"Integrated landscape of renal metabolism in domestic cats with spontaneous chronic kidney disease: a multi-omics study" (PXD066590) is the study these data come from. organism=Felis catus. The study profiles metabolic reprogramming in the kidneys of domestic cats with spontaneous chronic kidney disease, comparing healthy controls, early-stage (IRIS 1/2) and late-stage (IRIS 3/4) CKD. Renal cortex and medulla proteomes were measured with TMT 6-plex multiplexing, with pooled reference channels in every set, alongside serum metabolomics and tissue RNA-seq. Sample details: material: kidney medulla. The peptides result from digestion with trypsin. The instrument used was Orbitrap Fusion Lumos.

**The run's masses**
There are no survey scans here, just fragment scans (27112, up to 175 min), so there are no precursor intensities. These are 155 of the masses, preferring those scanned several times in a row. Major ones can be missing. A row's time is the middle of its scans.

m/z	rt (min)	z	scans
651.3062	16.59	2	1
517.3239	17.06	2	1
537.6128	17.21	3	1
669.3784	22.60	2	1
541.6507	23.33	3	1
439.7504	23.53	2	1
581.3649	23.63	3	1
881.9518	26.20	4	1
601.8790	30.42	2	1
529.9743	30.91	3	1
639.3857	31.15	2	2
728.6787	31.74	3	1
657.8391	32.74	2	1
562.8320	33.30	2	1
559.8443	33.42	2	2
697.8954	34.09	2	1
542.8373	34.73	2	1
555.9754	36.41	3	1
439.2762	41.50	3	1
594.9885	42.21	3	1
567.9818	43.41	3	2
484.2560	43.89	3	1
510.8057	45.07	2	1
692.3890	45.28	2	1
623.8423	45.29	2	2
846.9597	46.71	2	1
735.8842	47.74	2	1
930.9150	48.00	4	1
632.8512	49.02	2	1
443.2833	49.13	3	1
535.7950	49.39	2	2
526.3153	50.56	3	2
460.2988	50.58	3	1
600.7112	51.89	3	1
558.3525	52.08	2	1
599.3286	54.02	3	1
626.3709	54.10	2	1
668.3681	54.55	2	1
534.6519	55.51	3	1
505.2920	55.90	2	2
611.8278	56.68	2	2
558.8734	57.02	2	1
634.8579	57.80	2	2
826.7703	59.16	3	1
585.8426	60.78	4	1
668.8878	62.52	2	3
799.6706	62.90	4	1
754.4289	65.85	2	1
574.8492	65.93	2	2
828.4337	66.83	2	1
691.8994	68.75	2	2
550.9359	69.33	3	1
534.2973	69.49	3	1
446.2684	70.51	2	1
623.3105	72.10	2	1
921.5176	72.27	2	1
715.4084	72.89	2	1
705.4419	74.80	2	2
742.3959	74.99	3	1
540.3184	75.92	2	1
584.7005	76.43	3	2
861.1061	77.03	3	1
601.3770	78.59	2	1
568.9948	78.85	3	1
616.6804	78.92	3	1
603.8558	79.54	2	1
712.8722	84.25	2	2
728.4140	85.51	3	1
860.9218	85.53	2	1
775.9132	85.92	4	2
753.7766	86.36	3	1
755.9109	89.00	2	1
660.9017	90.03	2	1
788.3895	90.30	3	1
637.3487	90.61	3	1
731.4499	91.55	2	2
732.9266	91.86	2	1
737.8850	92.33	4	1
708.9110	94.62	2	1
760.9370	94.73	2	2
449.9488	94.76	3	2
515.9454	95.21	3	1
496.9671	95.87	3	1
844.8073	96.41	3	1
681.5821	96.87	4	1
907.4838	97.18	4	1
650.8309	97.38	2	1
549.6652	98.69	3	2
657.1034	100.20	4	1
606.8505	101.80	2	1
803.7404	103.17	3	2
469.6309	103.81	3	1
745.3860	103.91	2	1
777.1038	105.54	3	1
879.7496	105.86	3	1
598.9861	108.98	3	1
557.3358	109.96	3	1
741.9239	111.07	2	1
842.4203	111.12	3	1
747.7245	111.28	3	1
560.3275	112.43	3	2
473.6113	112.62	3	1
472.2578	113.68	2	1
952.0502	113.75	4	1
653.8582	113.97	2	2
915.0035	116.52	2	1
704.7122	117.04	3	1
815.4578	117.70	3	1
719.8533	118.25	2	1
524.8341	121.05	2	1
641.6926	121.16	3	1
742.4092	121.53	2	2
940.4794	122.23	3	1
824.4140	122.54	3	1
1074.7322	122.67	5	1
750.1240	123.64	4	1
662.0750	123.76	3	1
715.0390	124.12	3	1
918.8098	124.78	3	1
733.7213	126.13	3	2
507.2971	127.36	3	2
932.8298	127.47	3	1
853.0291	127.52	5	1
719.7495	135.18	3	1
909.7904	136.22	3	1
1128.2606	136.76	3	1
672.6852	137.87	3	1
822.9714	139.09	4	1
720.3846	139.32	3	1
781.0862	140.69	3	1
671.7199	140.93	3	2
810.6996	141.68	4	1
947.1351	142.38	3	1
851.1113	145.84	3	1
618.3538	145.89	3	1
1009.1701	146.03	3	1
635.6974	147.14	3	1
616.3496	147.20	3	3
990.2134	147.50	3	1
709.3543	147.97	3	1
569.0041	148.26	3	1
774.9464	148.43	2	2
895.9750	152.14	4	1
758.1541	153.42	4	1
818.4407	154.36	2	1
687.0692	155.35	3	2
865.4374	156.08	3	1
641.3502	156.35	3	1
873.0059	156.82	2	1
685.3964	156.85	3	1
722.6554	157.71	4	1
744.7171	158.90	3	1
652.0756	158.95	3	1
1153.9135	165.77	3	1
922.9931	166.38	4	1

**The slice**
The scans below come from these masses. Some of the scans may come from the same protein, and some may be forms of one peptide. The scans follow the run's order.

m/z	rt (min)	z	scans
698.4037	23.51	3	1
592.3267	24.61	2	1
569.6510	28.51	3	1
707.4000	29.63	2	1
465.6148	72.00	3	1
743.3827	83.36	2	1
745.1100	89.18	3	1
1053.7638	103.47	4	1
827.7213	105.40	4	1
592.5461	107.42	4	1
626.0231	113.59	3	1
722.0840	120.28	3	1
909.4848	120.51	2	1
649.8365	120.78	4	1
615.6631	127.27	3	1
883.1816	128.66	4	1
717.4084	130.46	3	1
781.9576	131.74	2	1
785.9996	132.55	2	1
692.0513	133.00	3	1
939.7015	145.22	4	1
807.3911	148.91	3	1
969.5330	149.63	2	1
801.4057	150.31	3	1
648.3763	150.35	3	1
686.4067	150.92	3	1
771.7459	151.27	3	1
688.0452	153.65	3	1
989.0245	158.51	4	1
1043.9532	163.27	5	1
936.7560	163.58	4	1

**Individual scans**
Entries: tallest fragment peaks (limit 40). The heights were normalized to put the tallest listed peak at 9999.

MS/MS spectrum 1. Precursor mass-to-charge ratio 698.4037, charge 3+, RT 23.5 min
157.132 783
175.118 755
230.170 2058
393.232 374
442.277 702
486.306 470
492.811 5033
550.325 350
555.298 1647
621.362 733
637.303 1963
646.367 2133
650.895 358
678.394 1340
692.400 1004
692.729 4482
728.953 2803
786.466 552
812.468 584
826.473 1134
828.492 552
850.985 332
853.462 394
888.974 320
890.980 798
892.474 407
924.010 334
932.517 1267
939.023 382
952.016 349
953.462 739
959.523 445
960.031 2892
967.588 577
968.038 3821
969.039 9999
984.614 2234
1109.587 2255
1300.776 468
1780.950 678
Proposed peptides:
  [TMT6plex]-YEDK[TMT6plex]DGK[TMT6plex]QPIGR | 99%
Source protein: NADP-dependent oxidoreductase domain-containing protein (A0ABI7ZPU9)
Annotation: {"y7++": 492.811, "parent-NH3+++": 692.729, "y9++": 728.953, "b5": 1109.587, "y7": 984.614, "tag ion": 230.170, "b3": 637.303, "b5++": 555.298, "b8++": 826.473, "parent-H2O+++": 692.400, "y1": 175.118, "y4": 442.277, "y7-NH3": 967.588, "y10++": 786.466, "y9+++": 486.306, "b1": 393.232, "y8++": 550.325, "y11++": 850.985}

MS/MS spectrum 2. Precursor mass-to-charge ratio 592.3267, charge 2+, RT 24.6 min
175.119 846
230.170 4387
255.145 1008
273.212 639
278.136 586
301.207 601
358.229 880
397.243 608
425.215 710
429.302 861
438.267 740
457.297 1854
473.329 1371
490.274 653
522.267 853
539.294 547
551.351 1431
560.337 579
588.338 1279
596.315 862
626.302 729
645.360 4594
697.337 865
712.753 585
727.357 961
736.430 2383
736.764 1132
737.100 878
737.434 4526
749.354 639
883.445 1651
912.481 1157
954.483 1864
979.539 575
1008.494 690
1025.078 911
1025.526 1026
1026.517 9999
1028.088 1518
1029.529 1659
Proposed peptides:
  [TMT6plex]-AGVMGPP[Oxidation]GPR | 98%
Source protein: Fibrillar collagen NC1 domain-containing protein (COL1A2, A0ABI7WFR3)
Annotation: {"b5": 645.360, "tag ion": 230.170, "b3": 457.297, "y9": 883.445, "b4": 588.338, "b8": 912.481, "y2-NH3": 255.145, "y7": 727.357, "b2": 358.229, "y6": 596.315, "a3": 429.302, "y5-NH3": 522.267, "y1": 175.119, "y4-NH3": 425.215, "a1": 273.212, "b1": 301.207, "y5": 539.294}

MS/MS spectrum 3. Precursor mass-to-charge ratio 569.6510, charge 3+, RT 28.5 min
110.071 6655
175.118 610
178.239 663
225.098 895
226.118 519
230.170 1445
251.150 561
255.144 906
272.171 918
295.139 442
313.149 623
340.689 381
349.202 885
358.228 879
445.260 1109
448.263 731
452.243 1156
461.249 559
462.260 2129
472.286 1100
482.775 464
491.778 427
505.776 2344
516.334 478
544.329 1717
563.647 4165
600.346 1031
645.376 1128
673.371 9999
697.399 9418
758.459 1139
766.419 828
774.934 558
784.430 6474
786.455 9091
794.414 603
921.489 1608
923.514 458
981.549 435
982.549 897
Proposed peptides:
  [TMT6plex]-QSVELHSPQSLPR | 99%
Source protein: Aquaporin-2 (AQP2, A0ABI8A8N2)
Annotation: {"b4": 673.371, "y6": 697.399, "b5": 786.455, "H immonium": 110.071, "y7": 784.430, "parent-H2O+++": 563.647, "b7++": 505.776, "b6++": 462.260, "b3": 544.329, "y8": 921.489, "tag ion": 230.170, "y8-H2O++": 452.243, "a5": 758.459, "a4": 645.376, "b2": 445.260, "y4": 472.286, "y5": 600.346, "y2": 272.171, "y2-NH3": 255.144, "HS internal": 225.098, "y6++": 349.202, "b1": 358.228, "y7-H2O": 766.419, "SPQ internal": 313.149, "y1": 175.118, "LH internal": 251.150, "y8++": 461.249, "PQ internal": 226.118, "a3": 516.334, "b6": 923.514, "SPQ-H2O internal": 295.139, "y6-NH3++": 340.689}

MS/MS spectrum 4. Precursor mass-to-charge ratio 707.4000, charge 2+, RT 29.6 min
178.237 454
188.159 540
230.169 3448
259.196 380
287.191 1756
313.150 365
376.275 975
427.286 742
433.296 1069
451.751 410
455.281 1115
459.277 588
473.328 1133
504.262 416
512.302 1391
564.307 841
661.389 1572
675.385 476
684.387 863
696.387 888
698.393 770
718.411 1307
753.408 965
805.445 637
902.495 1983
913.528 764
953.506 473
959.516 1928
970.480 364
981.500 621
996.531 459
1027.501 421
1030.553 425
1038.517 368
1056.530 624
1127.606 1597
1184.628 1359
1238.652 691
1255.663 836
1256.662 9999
Proposed peptides:
  [TMT6plex]-GPAGPSGPMGK[TMT6plex] | 99%
Source protein: Fibrillar collagen NC1 domain-containing protein (COL1A2, A0ABI7WFR3)
Annotation: {"tag ion": 230.169, "y7": 902.495, "y8": 959.516, "b1": 287.191, "y10": 1127.606, "y4": 661.389, "b4": 512.302, "y5": 718.411, "b3": 455.281, "y2": 433.296, "y1": 376.275, "b7": 753.408, "b6": 696.387, "y10++": 564.307, "parent-H2O++": 698.393, "a3": 427.286, "y6": 805.445, "b9": 981.500, "a9": 953.506, "y9": 1030.553, "y7++": 451.751, "a1": 259.196, "b10": 1038.517, "AGPS internal": 313.150}

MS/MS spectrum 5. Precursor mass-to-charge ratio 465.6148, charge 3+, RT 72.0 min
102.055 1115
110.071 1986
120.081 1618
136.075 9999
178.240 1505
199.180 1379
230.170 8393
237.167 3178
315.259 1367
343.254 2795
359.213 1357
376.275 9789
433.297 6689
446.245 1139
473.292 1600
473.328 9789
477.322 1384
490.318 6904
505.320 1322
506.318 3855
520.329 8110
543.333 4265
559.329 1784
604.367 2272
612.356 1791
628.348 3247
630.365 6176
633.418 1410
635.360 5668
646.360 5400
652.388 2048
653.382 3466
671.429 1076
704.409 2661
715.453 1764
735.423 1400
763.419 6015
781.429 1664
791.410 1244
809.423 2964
Proposed peptides:
  [TMT6plex]-ESLSYIPK[TMT6plex] | 99%
Source protein: Pleckstrin homology and RhoGEF domain containing G3 (PLEKHG3, A0ABI8A828)
Annotation: {"Y immonium": 136.075, "y1": 376.275, "y2": 473.328, "tag ion": 230.170, "b4": 646.360, "b4-H2O": 628.348, "y2++": 237.167, "b5": 809.423, "b3": 559.329, "a5": 781.429, "b1": 359.213, "b5-H2O": 791.410, "b2": 446.245, "E immonium": 102.055}

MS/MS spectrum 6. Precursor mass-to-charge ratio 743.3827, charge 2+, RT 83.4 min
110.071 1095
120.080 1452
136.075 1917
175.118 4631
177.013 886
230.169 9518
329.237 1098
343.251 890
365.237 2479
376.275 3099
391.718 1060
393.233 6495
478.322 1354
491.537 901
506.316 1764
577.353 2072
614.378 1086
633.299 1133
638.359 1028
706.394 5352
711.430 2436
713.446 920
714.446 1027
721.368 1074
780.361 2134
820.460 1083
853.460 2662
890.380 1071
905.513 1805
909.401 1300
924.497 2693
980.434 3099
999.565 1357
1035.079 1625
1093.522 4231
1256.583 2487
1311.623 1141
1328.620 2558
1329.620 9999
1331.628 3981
Proposed peptides:
  [TMT6plex]-YLAEFATGNDR | 99%
Source protein: 14-3-3 domain-containing protein (YWHAE, A0ABI8AMK1)
Annotation: {"tag ion": 230.169, "b1": 393.233, "b4": 706.394, "y1": 175.118, "y10": 1093.522, "y9": 980.434, "b6": 924.497, "b5": 853.460, "a1": 365.237, "y7": 780.361, "b3": 577.353, "Y immonium": 136.075, "b2": 506.316, "F immonium": 120.080, "a2": 478.322, "y8": 909.401, "b10": 1311.623, "y6": 633.299}

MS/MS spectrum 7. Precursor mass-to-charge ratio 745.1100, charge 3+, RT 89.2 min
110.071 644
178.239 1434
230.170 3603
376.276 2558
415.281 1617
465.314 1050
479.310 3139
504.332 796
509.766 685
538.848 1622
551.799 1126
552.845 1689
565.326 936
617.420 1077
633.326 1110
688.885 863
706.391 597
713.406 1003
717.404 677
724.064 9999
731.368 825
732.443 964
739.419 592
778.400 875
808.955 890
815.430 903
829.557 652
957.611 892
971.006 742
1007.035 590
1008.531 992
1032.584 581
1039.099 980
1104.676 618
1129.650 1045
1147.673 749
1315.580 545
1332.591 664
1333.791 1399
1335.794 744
Proposed peptides:
  [TMT6plex]-K[TMT6plex]LEQFPGGSVDLQK[TMT6plex] | 99%
Source protein: Ethylmalonyl-CoA decarboxylase (ECHDC1, A0ABI7XGP5)
Annotation: {"tag ion": 230.170, "b4++": 479.310, "y1": 376.276, "b5++": 552.845, "b3++": 415.281, "y3": 617.420, "y9": 1129.650, "y4": 732.443, "y9++": 565.326, "y13-NH3++": 815.430, "b4": 957.611, "b11++": 808.955, "y2": 504.332, "b3": 829.557, "b5": 1104.676, "y8": 1032.584}

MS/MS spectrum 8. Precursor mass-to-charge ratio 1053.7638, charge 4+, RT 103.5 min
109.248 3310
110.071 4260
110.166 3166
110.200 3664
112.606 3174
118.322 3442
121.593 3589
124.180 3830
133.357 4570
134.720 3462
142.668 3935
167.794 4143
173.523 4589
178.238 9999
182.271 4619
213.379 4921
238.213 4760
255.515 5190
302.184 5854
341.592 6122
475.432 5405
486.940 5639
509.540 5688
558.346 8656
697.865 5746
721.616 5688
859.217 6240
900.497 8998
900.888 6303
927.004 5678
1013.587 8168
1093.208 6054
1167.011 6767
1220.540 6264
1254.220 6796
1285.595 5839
Proposed peptides:
  [TMT6plex]-SAAVINDLHGEGPPPPVPPAEHPNPC[Carbamidomethyl]LPGYEPDEQER | 60%
  none of these | 40%
Source protein: EGF-like domain-containing protein (EFEMP2, A0ABI7ZMI9), if the peptide is right
Annotation: {"b7": 900.497, "b4": 558.346, "b8": 1013.587, "y15++": 900.888, "H immonium": 110.071}

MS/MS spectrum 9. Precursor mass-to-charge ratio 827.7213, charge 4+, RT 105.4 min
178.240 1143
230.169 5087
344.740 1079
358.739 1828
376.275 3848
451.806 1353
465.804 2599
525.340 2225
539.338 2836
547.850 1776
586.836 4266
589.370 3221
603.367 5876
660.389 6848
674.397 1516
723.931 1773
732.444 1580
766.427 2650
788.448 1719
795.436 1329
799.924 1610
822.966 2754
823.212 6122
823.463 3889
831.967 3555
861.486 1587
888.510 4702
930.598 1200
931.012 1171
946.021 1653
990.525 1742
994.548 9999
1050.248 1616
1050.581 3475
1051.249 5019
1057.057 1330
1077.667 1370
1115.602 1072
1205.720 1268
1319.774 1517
Proposed peptides: unidentified
Part of the spectrum fits: [TMT6plex]-K[TMT6plex]ELTFQNPDLSEVK[TMT6plex]EEEQVK[TMT6plex], charge 4, m/z 827.47; its peaks: y1 376.275, y4 732.444, y5 861.486, b4 930.598, y6 990.525, b5 1077.667, b7 1319.774

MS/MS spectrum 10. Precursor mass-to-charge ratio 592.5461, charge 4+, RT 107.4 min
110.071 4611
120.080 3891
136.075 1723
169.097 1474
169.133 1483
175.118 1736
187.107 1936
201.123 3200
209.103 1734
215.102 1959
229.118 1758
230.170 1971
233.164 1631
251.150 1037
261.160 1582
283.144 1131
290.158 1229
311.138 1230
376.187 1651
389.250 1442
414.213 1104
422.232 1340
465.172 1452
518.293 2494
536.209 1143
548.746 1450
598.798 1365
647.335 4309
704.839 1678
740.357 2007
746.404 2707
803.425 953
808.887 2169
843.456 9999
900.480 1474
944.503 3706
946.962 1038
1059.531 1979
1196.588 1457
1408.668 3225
Proposed peptides:
  VDLFYLHAPDHDTPVEETLR | 99%
Source protein: NADP-dependent oxidoreductase domain-containing protein (A0ABI7ZPU9)
Annotation: {"y7": 843.456, "H immonium": 110.071, "y5": 647.335, "F immonium": 120.080, "y8": 944.503, "y12": 1408.668, "DL-CO internal": 201.123, "y6": 746.404, "y4": 518.293, "y14++": 808.887, "y13++": 740.357, "y9": 1059.531, "b2": 215.102, "a2": 187.107, "DL internal": 229.118, "y1": 175.118, "HA internal": 209.103, "Y immonium": 136.075, "y12++": 704.839, "DLF internal": 376.187, "LF-CO internal": 233.164, "LF internal": 261.160, "AP internal": 169.097, "y10": 1196.588, "PDHD internal": 465.172, "y3": 389.250, "y10++": 598.798, "y7++": 422.232, "FY internal": 311.138, "FY-CO internal": 283.144, "YLH internal": 414.213, "y16++": 946.962, "LH internal": 251.150}

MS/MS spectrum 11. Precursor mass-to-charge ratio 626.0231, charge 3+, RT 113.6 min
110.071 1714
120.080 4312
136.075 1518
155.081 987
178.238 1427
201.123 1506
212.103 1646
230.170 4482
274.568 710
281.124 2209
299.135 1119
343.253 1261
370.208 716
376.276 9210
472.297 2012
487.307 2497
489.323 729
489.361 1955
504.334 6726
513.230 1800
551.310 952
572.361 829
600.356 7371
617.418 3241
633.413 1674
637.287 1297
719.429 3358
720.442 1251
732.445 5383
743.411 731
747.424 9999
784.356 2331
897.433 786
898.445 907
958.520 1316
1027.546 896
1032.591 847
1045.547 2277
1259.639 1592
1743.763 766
Compared with scan 7, this peptide measures about 357.26 Da lighter. Recurring here: that scan's y1, y2, y3, y4 and y8. Shifted by that mass: that scan's b3 to 472.297 (b2 here), b4 to 600.356 (b3 here), b5 to 747.424 (b4 here).
Proposed peptides:
  [TMT6plex]-LEQFPGGSVDLQK[TMT6plex] | 99%
Source protein: Ethylmalonyl-CoA decarboxylase (ECHDC1, A0ABI7XGP5)
Annotation: {"b4": 747.424, "y1": 376.276, "b3": 600.356, "y2": 504.334, "y4": 732.445, "tag ion": 230.170, "F immonium": 120.080, "a4": 719.429, "y3": 617.418, "y2-NH3": 487.307, "b8": 1045.547, "b2": 472.297, "PGGSVD internal": 513.230, "PGG internal": 212.103, "b10": 1259.639, "b7": 958.520, "b1": 343.253, "PGGS internal": 299.135, "PG internal": 155.081, "b8-H2O": 1027.546, "y8": 1032.591, "a3": 572.361}

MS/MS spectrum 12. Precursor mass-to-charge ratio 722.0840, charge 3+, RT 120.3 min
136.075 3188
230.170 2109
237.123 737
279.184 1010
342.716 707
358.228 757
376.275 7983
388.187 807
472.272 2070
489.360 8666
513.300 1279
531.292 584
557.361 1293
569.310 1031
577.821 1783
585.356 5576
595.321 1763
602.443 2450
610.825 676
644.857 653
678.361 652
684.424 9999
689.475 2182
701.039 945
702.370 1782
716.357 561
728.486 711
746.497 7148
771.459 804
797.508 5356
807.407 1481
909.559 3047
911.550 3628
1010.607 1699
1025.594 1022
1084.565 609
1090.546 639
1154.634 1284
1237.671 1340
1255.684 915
Proposed peptides:
  [TMT6plex]-QNIVLNNETYGSLIK[TMT6plex] | 99%
Source protein: PROP1-like PPR domain-containing protein (LRPPRC, A0ABI7XU63)
Annotation: {"b4": 684.424, "y2": 489.360, "y1": 376.275, "y5": 746.497, "b3": 585.356, "b5": 797.508, "b6": 911.550, "Y immonium": 136.075, "y6": 909.559, "y3": 602.443, "y4": 689.475, "tag ion": 230.170, "b2": 472.272, "y7": 1010.607, "b9-H2O": 1237.671, "a3": 557.361, "b8": 1154.634, "b7": 1025.594, "b9": 1255.684, "b1": 358.228, "y5-H2O": 728.486}

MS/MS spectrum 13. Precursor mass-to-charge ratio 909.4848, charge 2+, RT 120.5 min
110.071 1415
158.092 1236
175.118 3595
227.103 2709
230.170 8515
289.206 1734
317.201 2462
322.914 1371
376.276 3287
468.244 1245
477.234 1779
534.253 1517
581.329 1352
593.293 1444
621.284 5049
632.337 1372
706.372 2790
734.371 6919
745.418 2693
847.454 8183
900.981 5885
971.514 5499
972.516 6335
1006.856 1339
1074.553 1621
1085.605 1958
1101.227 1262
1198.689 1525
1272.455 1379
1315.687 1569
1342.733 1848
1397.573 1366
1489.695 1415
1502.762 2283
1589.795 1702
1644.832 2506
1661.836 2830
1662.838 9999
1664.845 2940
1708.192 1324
Proposed peptides:
  [TMT6plex]-SC[Carbamidomethyl]GSLLPELQLSER | 99%
Source protein: PROP1-like PPR domain-containing protein (LRPPRC, A0ABI7XU63)
Annotation: {"tag ion": 230.170, "b6": 847.454, "b5": 734.371, "y8 13C": 972.516, "y8": 971.514, "b4": 621.284, "y1": 175.118, "a5": 706.372, "PE internal": 227.103, "y6": 745.418, "b1": 317.201, "b2": 477.234, "a1": 289.206, "b3": 534.253, "a4": 593.293, "y5": 632.337, "PELQL internal": 581.329, "PELQ internal": 468.244, "y1-NH3": 158.092}

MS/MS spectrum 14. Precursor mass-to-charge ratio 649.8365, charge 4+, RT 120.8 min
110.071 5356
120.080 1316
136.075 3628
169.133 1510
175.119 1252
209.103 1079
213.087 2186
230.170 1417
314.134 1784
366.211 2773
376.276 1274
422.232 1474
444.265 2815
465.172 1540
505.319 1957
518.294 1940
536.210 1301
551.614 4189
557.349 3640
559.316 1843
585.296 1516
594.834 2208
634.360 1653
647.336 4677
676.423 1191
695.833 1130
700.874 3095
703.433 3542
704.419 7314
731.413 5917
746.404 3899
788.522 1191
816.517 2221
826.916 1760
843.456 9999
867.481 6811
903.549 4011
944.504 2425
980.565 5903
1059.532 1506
Relative to scan 10, the neutral mass is about 229.16 Da heavier. Recurring here: scan 10's y1, y4, y5, y6, y7, y7++, y8 and y9. Shifted by that mass: scan 10's b2 to 444.265.
Proposed peptides:
  [TMT6plex]-VDLFYLHAPDHDTPVEETLR | 99%
Source protein: NADP-dependent oxidoreductase domain-containing protein (A0ABI7ZPU9)
Annotation: {"y7": 843.456, "b4": 704.419, "b5": 867.481, "b6": 980.565, "H immonium": 110.071, "y5": 647.336, "b12+++": 551.614, "y6": 746.404, "b3": 557.349, "Y immonium": 136.075, "b10++": 700.874, "b2": 444.265, "y8": 944.504, "b8++": 594.834, "PD internal": 213.087, "y4": 518.294, "b7++": 559.316, "DTP internal": 314.134, "b12++": 826.916, "b9-H2O++": 634.360, "PDHD internal": 465.172, "b13+++": 585.296, "y9": 1059.532, "y7++": 422.232, "tag ion": 230.170, "F immonium": 120.080, "y1": 175.119, "a4": 676.423, "y12-H2O++": 695.833, "HA internal": 209.103}
Likely also present: [TMT6plex]-IFVGGLSPDTPEEK[TMT6plex], charge 3, m/z 649.70; its peaks: y1 376.276, y2 505.319, b5 703.433, y4 731.413, b6 816.517, b7 903.549

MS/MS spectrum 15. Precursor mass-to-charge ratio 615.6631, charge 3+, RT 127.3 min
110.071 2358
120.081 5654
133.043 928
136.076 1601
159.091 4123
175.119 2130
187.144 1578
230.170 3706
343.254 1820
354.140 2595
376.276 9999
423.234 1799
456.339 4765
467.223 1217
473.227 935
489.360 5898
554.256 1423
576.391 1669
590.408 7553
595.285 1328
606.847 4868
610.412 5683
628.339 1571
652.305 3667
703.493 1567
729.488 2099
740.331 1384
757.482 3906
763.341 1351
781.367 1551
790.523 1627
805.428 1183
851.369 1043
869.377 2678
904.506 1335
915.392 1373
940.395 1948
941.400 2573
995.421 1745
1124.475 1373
Proposed peptides:
  TDHLSWEWSLTIK[TMT6plex] | 99%
Source protein: Rho GDP-dissociation inhibitor 1 (ARHGDIA, A0ABI7YR66)
Annotation: {"y1": 376.276, "y3": 590.408, "y2": 489.360, "W immonium": 159.091, "tag ion": 230.170, "b7": 869.377, "b3": 354.140, "H immonium": 110.071, "y5": 790.523, "y4": 703.493, "b5": 554.256, "b6": 740.331, "b9-H2O": 1124.475, "b4": 467.223, "b7-H2O": 851.369}

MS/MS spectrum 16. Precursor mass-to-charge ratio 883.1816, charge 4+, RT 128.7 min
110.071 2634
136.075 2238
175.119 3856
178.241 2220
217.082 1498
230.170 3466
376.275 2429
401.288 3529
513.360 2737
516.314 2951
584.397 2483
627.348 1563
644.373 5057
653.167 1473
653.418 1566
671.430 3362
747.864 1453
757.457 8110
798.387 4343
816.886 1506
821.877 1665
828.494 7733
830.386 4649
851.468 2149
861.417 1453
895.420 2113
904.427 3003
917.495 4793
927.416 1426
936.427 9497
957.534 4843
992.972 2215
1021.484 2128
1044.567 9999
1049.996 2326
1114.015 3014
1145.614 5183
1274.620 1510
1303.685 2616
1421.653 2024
Proposed peptides:
  [TMT6plex]-AVLASMDNENM[Oxidation]HTPDIGGQGTTSEAIQDIIR | 98%
Source protein: Isocitrate dehydrogenase [NAD] subunit, mitochondrial (IDH3G, A0ABI7VT04)
Annotation: {"y9": 1044.567, "b15++": 936.427, "y6": 757.457, "y7": 828.494, "y10": 1145.614, "y5": 644.373, "y8": 957.534, "b7": 917.495, "b13++": 830.386, "y1": 175.119, "y3": 401.288, "tag ion": 230.170, "b5": 671.430, "b19++": 1114.015, "y4": 516.314, "b3": 513.360, "H immonium": 110.071, "y12": 1303.685, "b4": 584.397, "b18++": 1049.996, "b16++": 992.972, "b17++": 1021.484, "b11": 1421.653, "b13-NH3++": 821.877, "b5-H2O": 653.418, "y5-NH3": 627.348, "b10": 1274.620, "SE internal": 217.082, "b15-H2O++": 927.416}

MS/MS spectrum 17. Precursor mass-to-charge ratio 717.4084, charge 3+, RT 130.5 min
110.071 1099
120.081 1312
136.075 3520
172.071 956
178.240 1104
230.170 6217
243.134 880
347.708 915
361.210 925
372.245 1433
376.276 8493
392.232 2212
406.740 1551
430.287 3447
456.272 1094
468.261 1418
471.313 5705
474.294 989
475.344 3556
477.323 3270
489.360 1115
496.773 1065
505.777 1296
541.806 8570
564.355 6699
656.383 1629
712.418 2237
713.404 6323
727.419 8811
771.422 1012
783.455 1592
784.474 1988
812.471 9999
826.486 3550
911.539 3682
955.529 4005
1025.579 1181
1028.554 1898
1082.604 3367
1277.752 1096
Proposed peptides:
  [TMT6plex]-SLPEGVVNGIEVYSTK[TMT6plex] | 99%
Source protein: Inter-alpha-trypsin inhibitor heavy chain H3 (ITIH3, A0ABI8ADT4)
Annotation: {"b6": 812.471, "y4": 727.419, "y1": 376.276, "y3": 564.355, "b5": 713.404, "tag ion": 230.170, "y6": 955.529, "b7": 911.539, "y5": 826.486, "Y immonium": 136.075, "b2": 430.287, "b9": 1082.604, "y2": 477.323, "a6": 784.474, "b4": 656.383, "b8": 1025.579, "NG internal": 172.071, "IE internal": 243.134}

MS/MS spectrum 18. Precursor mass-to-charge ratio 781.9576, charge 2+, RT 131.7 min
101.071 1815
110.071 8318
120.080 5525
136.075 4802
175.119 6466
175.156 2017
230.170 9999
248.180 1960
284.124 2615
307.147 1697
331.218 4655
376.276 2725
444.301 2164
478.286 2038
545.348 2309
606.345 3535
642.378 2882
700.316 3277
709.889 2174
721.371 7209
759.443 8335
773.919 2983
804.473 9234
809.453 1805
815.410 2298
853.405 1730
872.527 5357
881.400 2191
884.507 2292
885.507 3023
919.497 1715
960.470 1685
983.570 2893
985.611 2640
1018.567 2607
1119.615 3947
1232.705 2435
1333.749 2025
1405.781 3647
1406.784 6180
Proposed peptides:
  [TMT6plex]-TLTVDLIQFQR | 99%
Source protein: Carnitine O-palmitoyltransferase 2, mitochondrial (CPT2, A0ABI7ZFN6)
Annotation: {"tag ion": 230.170, "y6": 804.473, "b5": 759.443, "y1": 175.119, "F immonium": 120.080, "b6": 872.527, "b1": 331.218, "y9": 1119.615, "b7": 985.611, "y8": 1018.567, "y10": 1232.705, "b3": 545.348, "b2": 444.301, "Q immonium": 101.071, "y7": 919.497}

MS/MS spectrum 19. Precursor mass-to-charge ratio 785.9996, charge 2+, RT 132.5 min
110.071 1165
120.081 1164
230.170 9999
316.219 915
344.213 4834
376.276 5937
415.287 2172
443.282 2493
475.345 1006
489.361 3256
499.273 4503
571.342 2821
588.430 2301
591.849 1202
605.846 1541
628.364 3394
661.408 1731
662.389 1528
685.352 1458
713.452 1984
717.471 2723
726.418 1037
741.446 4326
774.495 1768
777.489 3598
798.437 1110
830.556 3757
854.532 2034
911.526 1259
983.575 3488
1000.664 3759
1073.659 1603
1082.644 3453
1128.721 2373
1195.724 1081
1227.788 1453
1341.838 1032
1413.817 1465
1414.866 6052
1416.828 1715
Proposed peptides:
  [TMT6plex]-NVQGIIEVLK[TMT6plex] | 99%
Source protein: PROP1-like PPR domain-containing protein (LRPPRC, A0ABI7XU63)
Annotation: {"tag ion": 230.170, "y1": 376.276, "b1": 344.213, "b5": 741.446, "y7": 1000.664, "y5": 830.556, "parent-NH3++": 777.489, "b7": 983.575, "b8": 1082.644, "b4": 628.364, "y2": 489.361, "b3": 571.342, "y4": 717.471, "b2": 443.282, "y8": 1128.721, "y3": 588.430, "a2": 415.287, "b6": 854.532, "a5": 713.452, "y9": 1227.788, "b9": 1195.724, "a1": 316.219}

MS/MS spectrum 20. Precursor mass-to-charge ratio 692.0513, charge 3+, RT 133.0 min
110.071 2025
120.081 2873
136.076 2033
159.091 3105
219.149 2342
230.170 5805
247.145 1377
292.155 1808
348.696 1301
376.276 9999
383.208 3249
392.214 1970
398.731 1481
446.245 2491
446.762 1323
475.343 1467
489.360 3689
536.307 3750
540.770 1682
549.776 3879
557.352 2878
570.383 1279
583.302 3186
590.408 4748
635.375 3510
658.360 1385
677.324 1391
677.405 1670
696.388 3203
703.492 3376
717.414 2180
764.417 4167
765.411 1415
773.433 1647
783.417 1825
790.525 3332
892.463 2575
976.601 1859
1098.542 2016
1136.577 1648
Against scan 15, this peptide measures about 229.16 Da heavier. Shared peaks include that scan's y1, y2, y3, y4 and y5. Shifted by that mass: that scan's b3 to 583.302, b4 to 696.388, b5 to 783.417, b7 to 1098.542.
Proposed peptides:
  [TMT6plex]-TDHLSWEWSLTIK[TMT6plex] | 99%
Source protein: Rho GDP-dissociation inhibitor 1 (ARHGDIA, A0ABI7YR66)
Annotation: {"y1": 376.276, "tag ion": 230.170, "y3": 590.408, "b7++": 549.776, "y2": 489.360, "y4": 703.492, "y5": 790.525, "b5-H2O++": 383.208, "b4": 696.388, "b3": 583.302, "W immonium": 159.091, "b2": 446.245, "H immonium": 110.071, "b7": 1098.542, "b5++": 392.214, "y6": 976.601, "b5": 783.417, "b3++": 292.155, "b7-H2O++": 540.770, "b5-H2O": 765.411, "b9-H2O++": 677.324, "b4++": 348.696}

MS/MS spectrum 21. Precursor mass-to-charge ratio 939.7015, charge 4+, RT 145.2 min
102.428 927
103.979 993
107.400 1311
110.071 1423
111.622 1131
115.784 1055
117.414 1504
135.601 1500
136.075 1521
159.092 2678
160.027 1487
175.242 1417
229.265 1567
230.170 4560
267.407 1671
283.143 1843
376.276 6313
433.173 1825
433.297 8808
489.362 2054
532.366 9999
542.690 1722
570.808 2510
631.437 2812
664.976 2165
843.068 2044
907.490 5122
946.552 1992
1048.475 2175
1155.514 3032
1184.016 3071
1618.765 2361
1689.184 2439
Proposed peptides:
  [TMT6plex]-GGAFEGTMNGPFGHGYGEGAGEGIDDVEWVVGK[TMT6plex] isolated at M+1 | 60%
  none of these | 40%
Source protein: EH domain-containing protein 1 (MAP4K2, A0ABI8AQW1), if the peptide is right
Annotation: {"y3": 532.366, "y2": 433.297, "y1": 376.276, "tag ion": 230.170, "b23++": 1184.016, "b22++": 1155.514, "y4": 631.437, "W immonium": 159.092, "y6": 946.552, "Y immonium": 136.075, "H immonium": 110.071}

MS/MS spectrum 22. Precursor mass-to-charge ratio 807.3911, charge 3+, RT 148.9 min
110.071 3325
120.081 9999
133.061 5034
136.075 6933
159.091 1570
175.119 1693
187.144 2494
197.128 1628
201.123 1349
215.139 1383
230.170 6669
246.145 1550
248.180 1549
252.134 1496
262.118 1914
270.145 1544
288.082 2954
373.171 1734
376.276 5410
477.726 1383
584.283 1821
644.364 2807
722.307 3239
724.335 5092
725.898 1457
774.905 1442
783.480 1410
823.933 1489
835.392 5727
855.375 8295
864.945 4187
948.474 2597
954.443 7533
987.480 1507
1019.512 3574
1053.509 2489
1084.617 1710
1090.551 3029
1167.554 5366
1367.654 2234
Proposed peptides:
  [TMT6plex]-YESDMVVGGYAALINLC[Carbamidomethyl]C[Carbamidomethyl]R | 99%
Source protein: PROP1-like PPR domain-containing protein (LRPPRC, A0ABI7XU63)
Annotation: {"b5": 855.375, "b6": 954.443, "Y immonium": 136.075, "tag ion": 230.170, "y6": 835.392, "b9": 1167.554, "b4": 724.335, "y8": 1019.512, "y5": 722.307, "y9": 1090.551, "y7": 948.474, "b7": 1053.509, "y12": 1367.654, "y1": 175.119}

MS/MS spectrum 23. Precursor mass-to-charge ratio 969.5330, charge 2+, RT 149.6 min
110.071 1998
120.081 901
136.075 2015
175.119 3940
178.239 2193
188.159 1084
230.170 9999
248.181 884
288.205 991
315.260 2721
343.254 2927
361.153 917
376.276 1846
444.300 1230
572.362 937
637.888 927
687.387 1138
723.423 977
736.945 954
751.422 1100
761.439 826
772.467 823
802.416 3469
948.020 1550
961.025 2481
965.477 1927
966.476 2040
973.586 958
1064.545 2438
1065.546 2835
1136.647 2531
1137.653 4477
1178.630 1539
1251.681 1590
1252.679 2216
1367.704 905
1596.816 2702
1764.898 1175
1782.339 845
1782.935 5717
Proposed peptides:
  [TMT6plex]-LTQDDYVLTQMILR | 99%
Source protein: BD-FAE-like domain-containing protein (AFMID, A0ABI7ZWC9)
Annotation: {"tag ion": 230.170, "y1": 175.119, "b5": 802.416, "b1": 343.254, "b7 13C": 1065.546, "a1": 315.260, "y9": 1136.647, "parent-NH3++": 961.025, "b7": 1064.545, "y10 13C": 1252.679, "b6 13C": 966.476, "Y immonium": 136.075, "b6": 965.477, "y10": 1251.681, "b2": 444.300, "b4": 687.387, "y2": 288.205, "y8": 973.586, "b3": 572.362, "TQM internal": 361.153, "y6": 761.439}

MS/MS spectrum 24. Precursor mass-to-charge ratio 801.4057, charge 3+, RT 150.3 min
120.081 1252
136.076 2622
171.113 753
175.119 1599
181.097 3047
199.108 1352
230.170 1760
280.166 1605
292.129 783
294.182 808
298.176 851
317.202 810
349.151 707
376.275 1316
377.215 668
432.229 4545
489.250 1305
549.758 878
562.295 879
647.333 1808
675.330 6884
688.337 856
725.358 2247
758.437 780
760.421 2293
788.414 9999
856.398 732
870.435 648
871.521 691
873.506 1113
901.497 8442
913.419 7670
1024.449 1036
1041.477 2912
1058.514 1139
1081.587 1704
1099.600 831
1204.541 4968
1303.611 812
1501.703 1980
Proposed peptides:
  [TMT6plex]-SN[Deamidated]GWILPTVYQGMYNATTR | 99%
Source protein: NADP-dependent oxidoreductase domain-containing protein (A0ABI7ZPU9)
Annotation: {"b5": 788.414, "b6": 901.497, "y8": 913.419, "b4": 675.330, "y10": 1204.541, "b2": 432.229, "PT-H2O internal": 181.097, "y9": 1041.477, "Y immonium": 136.076, "a5": 760.421, "y6": 725.358, "y13": 1501.703, "a4": 647.333, "tag ion": 230.170, "b8-H2O": 1081.587, "PTV-H2O internal": 280.166, "y1": 175.119, "PT internal": 199.108, "b3": 489.250, "a6": 873.506, "y9-NH3": 1024.449, "y5": 562.295, "PTV internal": 298.176, "b8": 1099.600, "y11": 1303.611, "b1": 317.202, "YQ internal": 292.129, "PT-CO internal": 171.113, "y7": 856.398, "YQG internal": 349.151, "y3": 377.215}

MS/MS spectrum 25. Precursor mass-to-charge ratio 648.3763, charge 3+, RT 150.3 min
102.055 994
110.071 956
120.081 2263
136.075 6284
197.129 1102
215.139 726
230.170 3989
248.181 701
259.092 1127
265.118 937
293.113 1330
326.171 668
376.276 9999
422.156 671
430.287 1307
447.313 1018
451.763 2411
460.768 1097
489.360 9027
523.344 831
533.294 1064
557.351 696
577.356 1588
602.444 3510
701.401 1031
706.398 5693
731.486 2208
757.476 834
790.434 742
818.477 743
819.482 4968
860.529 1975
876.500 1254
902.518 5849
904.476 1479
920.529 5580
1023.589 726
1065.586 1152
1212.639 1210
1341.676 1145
Proposed peptides:
  [TMT6plex]-VTFELTYEELLK[TMT6plex] | 99%
Source protein: Inter-alpha-trypsin inhibitor heavy chain H3 (ITIH3, A0ABI8ADT4)
Annotation: {"y1": 376.276, "y2": 489.360, "Y immonium": 136.075, "b6-H2O": 902.518, "b4": 706.398, "b6": 920.529, "b5": 819.482, "tag ion": 230.170, "y3": 602.444, "F immonium": 120.081, "y4": 731.486, "y5": 860.529, "b3": 577.356, "YE internal": 293.113, "b2": 430.287, "b8": 1212.639, "b7-H2O": 1065.586, "b9": 1341.676, "EE internal": 259.092, "LT-H2O internal": 197.129, "E immonium": 102.055, "TY internal": 265.118, "y6": 1023.589, "LT internal": 215.139, "YEE internal": 422.156}

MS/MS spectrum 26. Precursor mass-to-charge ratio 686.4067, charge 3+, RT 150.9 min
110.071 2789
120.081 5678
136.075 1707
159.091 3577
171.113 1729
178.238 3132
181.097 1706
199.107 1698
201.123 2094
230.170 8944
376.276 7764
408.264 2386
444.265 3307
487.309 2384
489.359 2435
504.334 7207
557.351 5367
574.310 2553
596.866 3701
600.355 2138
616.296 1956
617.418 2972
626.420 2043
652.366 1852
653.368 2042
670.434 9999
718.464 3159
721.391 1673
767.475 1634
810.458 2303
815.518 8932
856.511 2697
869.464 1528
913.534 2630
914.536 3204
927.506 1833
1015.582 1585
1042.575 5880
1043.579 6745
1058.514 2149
Proposed peptides:
  [TMT6plex]-VDLLWGEVTPTLQK[TMT6plex] | 99%
Source protein: Acyl-coenzyme A oxidase (ACOX2, A0ABI7YSE2)
Annotation: {"b4": 670.434, "tag ion": 230.170, "y5": 815.518, "y1": 376.276, "y2": 504.334, "b7 13C": 1043.579, "b7": 1042.575, "b3": 557.351, "W immonium": 159.091, "b2": 444.265, "y4": 718.464, "y3": 617.418, "b5": 856.511, "b6": 913.534, "y5++": 408.264, "y2-NH3": 487.309, "VT internal": 201.123, "TP-CO internal": 171.113, "TP-H2O internal": 181.097, "TP internal": 199.107}

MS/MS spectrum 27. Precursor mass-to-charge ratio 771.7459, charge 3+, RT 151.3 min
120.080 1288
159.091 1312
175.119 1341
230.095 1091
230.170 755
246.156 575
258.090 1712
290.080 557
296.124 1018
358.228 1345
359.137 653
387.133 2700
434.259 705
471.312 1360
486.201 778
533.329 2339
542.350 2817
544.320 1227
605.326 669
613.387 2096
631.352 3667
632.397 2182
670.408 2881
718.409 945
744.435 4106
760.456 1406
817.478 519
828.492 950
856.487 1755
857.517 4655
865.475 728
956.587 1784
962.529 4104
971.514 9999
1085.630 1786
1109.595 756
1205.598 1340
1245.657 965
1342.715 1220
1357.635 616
Proposed peptides:
  [TMT6plex]-QLAAGWDPC[Carbamidomethyl]EVLLSNALAR | 99%
Source protein: Lysosomal alpha-mannosidase (MAN2B1, O46432)
Annotation: {"b7": 971.514, "y8": 857.517, "y7": 744.435, "y6": 631.352, "b5": 670.408, "b3": 542.350, "PC[Carbamidomethyl]E internal": 387.133, "b4": 613.387, "y10": 1085.630, "y9": 956.587, "b6": 856.487, "PC[Carbamidomethyl] internal": 258.090, "b2": 471.312, "b1": 358.228, "y1": 175.119, "W immonium": 159.091, "y5": 544.320, "y12": 1342.715, "PC[Carbamidomethyl]-CO internal": 230.095, "y11": 1245.657, "a6": 828.492, "PC[Carbamidomethyl]EV internal": 486.201, "tag ion": 230.170, "GWD internal": 359.137, "b10": 1357.635, "y2": 246.156, "C[Carbamidomethyl]E internal": 290.080}

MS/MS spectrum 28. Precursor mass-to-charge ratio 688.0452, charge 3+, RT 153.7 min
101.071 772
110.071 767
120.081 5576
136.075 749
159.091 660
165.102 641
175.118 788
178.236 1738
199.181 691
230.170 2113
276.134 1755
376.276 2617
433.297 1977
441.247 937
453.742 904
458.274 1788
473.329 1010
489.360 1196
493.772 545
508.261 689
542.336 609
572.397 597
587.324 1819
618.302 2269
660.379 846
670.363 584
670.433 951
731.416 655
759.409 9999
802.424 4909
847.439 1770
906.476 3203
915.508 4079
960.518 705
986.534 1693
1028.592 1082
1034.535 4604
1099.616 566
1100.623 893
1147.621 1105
Proposed peptides:
  [TMT6plex]-LEDTAFQILLAC[Carbamidomethyl]PVSR | 99%
Source protein: PROP1-like PPR domain-containing protein (LRPPRC, A0ABI7XU63)
Annotation: {"b5": 759.409, "F immonium": 120.081, "y7": 802.424, "b7": 1034.535, "y8": 915.508, "b6": 906.476, "y5": 618.302, "tag ion": 230.170, "b3": 587.324, "y4": 458.274, "FQ internal": 276.134, "b8": 1147.621, "y9": 1028.592, "y4-NH3": 441.247, "y1": 175.118, "Q immonium": 101.071, "a5": 731.416, "b4-H2O": 670.363}

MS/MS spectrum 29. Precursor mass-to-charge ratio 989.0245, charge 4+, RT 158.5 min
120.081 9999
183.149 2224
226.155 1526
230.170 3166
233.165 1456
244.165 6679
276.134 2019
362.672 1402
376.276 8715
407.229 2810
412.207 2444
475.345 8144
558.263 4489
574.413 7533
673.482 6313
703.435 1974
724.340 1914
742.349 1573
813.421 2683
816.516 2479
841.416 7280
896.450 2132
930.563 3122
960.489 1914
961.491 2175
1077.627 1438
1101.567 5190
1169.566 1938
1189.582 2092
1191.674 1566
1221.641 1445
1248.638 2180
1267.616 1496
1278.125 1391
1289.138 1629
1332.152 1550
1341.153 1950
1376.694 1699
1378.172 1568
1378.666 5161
Proposed peptides:
  [TMT6plex]-LFVGGLNFNTDEQALEDHFSSFGPISEVVVVK[TMT6plex] | 90%
Source protein: RRM domain-containing protein (A0ABI7WAP6)
Annotation: {"F immonium": 120.081, "y1": 376.276, "y2": 475.345, "y3": 574.413, "y4": 673.482, "tag ion": 230.170, "b7": 930.563, "b6": 816.516, "b5": 703.435, "b22-NH3++": 1341.153, "b23++": 1378.172, "b9": 1191.674, "b21-NH3++": 1267.616, "b8": 1077.627}

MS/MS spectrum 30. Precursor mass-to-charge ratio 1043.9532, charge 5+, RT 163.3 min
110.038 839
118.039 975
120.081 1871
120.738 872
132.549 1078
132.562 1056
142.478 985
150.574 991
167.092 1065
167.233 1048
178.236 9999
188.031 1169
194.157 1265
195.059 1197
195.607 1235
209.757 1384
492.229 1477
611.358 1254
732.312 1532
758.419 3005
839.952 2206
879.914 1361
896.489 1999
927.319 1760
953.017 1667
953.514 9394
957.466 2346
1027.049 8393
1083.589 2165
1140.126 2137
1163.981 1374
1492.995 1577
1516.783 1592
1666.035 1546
Proposed peptides:
  [TMT6plex]-ILEDVK[TMT6plex]EDDYLNFILFSGDVTTWK[TMT6plex]DTLVQATPENIEEAR isolated at M+1 | 60%
  none of these | 40%
Source protein: Inter-alpha-trypsin inhibitor heavy chain H3 (ITIH3, A0ABI8ADT4), if the peptide is right
Annotation: {"b12++": 953.514, "b13++": 1027.049, "b9++": 758.419, "y8": 957.466, "b10++": 839.952, "b14++": 1083.589, "b15++": 1140.126, "b11++": 896.489, "F immonium": 120.081, "y25-NH3++": 1516.783}

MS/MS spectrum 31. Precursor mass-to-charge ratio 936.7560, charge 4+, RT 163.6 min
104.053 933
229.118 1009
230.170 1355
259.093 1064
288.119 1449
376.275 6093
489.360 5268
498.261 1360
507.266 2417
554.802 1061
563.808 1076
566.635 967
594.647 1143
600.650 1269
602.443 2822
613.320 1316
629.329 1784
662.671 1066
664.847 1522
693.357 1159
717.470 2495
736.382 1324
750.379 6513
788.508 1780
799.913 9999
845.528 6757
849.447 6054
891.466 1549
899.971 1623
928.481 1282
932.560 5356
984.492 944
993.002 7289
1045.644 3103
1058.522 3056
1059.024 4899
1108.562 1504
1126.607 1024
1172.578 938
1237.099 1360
Proposed peptides:
  [TMT6plex]-ATFPEHTIMAGNVVTGEMVEELILSGADIIK[TMT6plex] | 99%
Source protein: GMP reductase (GMPR, A0ABI7Z306)
Annotation: {"b13++": 799.913, "b17++": 993.002, "y6": 845.528, "b12++": 750.379, "y1": 376.275, "b14++": 849.447, "y7": 932.560, "y2": 489.360, "b18++ 13C": 1059.024, "y8": 1045.644, "b18++": 1058.522, "y3": 602.443, "y4": 717.470, "b7++": 507.266, "b9++": 629.329, "y5": 788.508, "b15++": 899.971, "b15-NH3++": 891.466, "b10++": 664.847, "TGE internal": 288.119, "b7-H2O++": 498.261, "b21++": 1237.099, "tag ion": 230.170, "b16++": 928.481, "b11++": 693.357, "b8++": 563.808, "EE internal": 259.093, "b8-H2O++": 554.802, "b8": 1126.607, "VE internal": 229.118, "b17-NH3++": 984.492, "b20++": 1172.578, "M immonium": 104.053}

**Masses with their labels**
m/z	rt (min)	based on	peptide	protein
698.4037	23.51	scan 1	[TMT6plex]-YEDK[TMT6plex]DGK[TMT6plex]QPIGR	NADP-dependent oxidoreductase domain-containing protein (A0ABI7ZPU9)
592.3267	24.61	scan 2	[TMT6plex]-AGVMGPP[Oxidation]GPR	COL1A2
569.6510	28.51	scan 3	[TMT6plex]-QSVELHSPQSLPR	AQP2
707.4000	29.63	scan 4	[TMT6plex]-GPAGPSGPMGK[TMT6plex]	COL1A2
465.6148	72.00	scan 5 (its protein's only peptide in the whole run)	[TMT6plex]-ESLSYIPK[TMT6plex]	PLEKHG3 (rests on one peptide)
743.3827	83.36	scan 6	[TMT6plex]-YLAEFATGNDR	YWHAE
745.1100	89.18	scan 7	[TMT6plex]-K[TMT6plex]LEQFPGGSVDLQK[TMT6plex]	ECHDC1
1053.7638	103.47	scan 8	[TMT6plex]-SAAVINDLHGEGPPPPVPPAEHPNPC[Carbamidomethyl]LPGYEPDEQER (uncertain)	EFEMP2, if the peptide is right
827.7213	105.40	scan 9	unlabelled	-
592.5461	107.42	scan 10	VDLFYLHAPDHDTPVEETLR	NADP-dependent oxidoreductase domain-containing protein (A0ABI7ZPU9)
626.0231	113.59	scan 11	[TMT6plex]-LEQFPGGSVDLQK[TMT6plex]	ECHDC1
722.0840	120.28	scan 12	[TMT6plex]-QNIVLNNETYGSLIK[TMT6plex]	LRPPRC
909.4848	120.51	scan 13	[TMT6plex]-SC[Carbamidomethyl]GSLLPELQLSER	LRPPRC
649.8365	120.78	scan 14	[TMT6plex]-VDLFYLHAPDHDTPVEETLR	NADP-dependent oxidoreductase domain-containing protein (A0ABI7ZPU9)
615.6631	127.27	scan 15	TDHLSWEWSLTIK[TMT6plex]	ARHGDIA
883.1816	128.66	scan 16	[TMT6plex]-AVLASMDNENM[Oxidation]HTPDIGGQGTTSEAIQDIIR	IDH3G
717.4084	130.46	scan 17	[TMT6plex]-SLPEGVVNGIEVYSTK[TMT6plex]	ITIH3
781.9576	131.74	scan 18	[TMT6plex]-TLTVDLIQFQR	CPT2
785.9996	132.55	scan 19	[TMT6plex]-NVQGIIEVLK[TMT6plex]	LRPPRC
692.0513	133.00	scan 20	[TMT6plex]-TDHLSWEWSLTIK[TMT6plex]	ARHGDIA
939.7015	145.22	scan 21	[TMT6plex]-GGAFEGTMNGPFGHGYGEGAGEGIDDVEWVVGK[TMT6plex] isolated at M+1 (uncertain)	MAP4K2, if the peptide is right
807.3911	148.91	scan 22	[TMT6plex]-YESDMVVGGYAALINLC[Carbamidomethyl]C[Carbamidomethyl]R	LRPPRC
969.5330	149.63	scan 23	[TMT6plex]-LTQDDYVLTQMILR	AFMID
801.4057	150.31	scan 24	[TMT6plex]-SN[Deamidated]GWILPTVYQGMYNATTR	NADP-dependent oxidoreductase domain-containing protein (A0ABI7ZPU9)
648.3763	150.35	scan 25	[TMT6plex]-VTFELTYEELLK[TMT6plex]	ITIH3
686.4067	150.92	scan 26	[TMT6plex]-VDLLWGEVTPTLQK[TMT6plex]	ACOX2
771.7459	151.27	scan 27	[TMT6plex]-QLAAGWDPC[Carbamidomethyl]EVLLSNALAR	MAN2B1
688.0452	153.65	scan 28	[TMT6plex]-LEDTAFQILLAC[Carbamidomethyl]PVSR	LRPPRC
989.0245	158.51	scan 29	[TMT6plex]-LFVGGLNFNTDEQALEDHFSSFGPISEVVVVK[TMT6plex]	RRM domain-containing protein (A0ABI7WAP6)
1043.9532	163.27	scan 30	[TMT6plex]-ILEDVK[TMT6plex]EDDYLNFILFSGDVTTWK[TMT6plex]DTLVQATPENIEEAR isolated at M+1 (uncertain)	ITIH3, if the peptide is right
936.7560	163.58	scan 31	[TMT6plex]-ATFPEHTIMAGNVVTGEMVEELILSGADIIK[TMT6plex]	GMPR

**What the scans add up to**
- Scans 1, 10, 14 and 24: 3 peptides of NADP-dependent oxidoreductase domain-containing protein (A0ABI7ZPU9). These scans cover residues 109-128, 161-179 and 213-224 of its 333 residues.
- Scans 2 and 4: 2 peptides of Fibrillar collagen NC1 domain-containing protein (COL1A2, A0ABI7WFR3). These scans cover residues 415-424 and 1055-1065 of its 1367 residues.
- Scans 7 and 11: 2 peptides of Ethylmalonyl-CoA decarboxylase (ECHDC1, A0ABI7XGP5). These scans cover residues 46-59 of its 307 residues.
- Scans 12, 13, 19, 22 and 28: 5 peptides of PROP1-like PPR domain-containing protein (LRPPRC, A0ABI7XU63). These scans cover residues 129-142, 350-365, 454-463, 715-733 and 1071-1085 of its 1404 residues.
- Scans 17 and 25: 2 peptides of Inter-alpha-trypsin inhibitor heavy chain H3 (ITIH3, A0ABI8ADT4). These scans cover residues 34-49 and 150-161 of its 883 residues. Scan 30 may belong here too.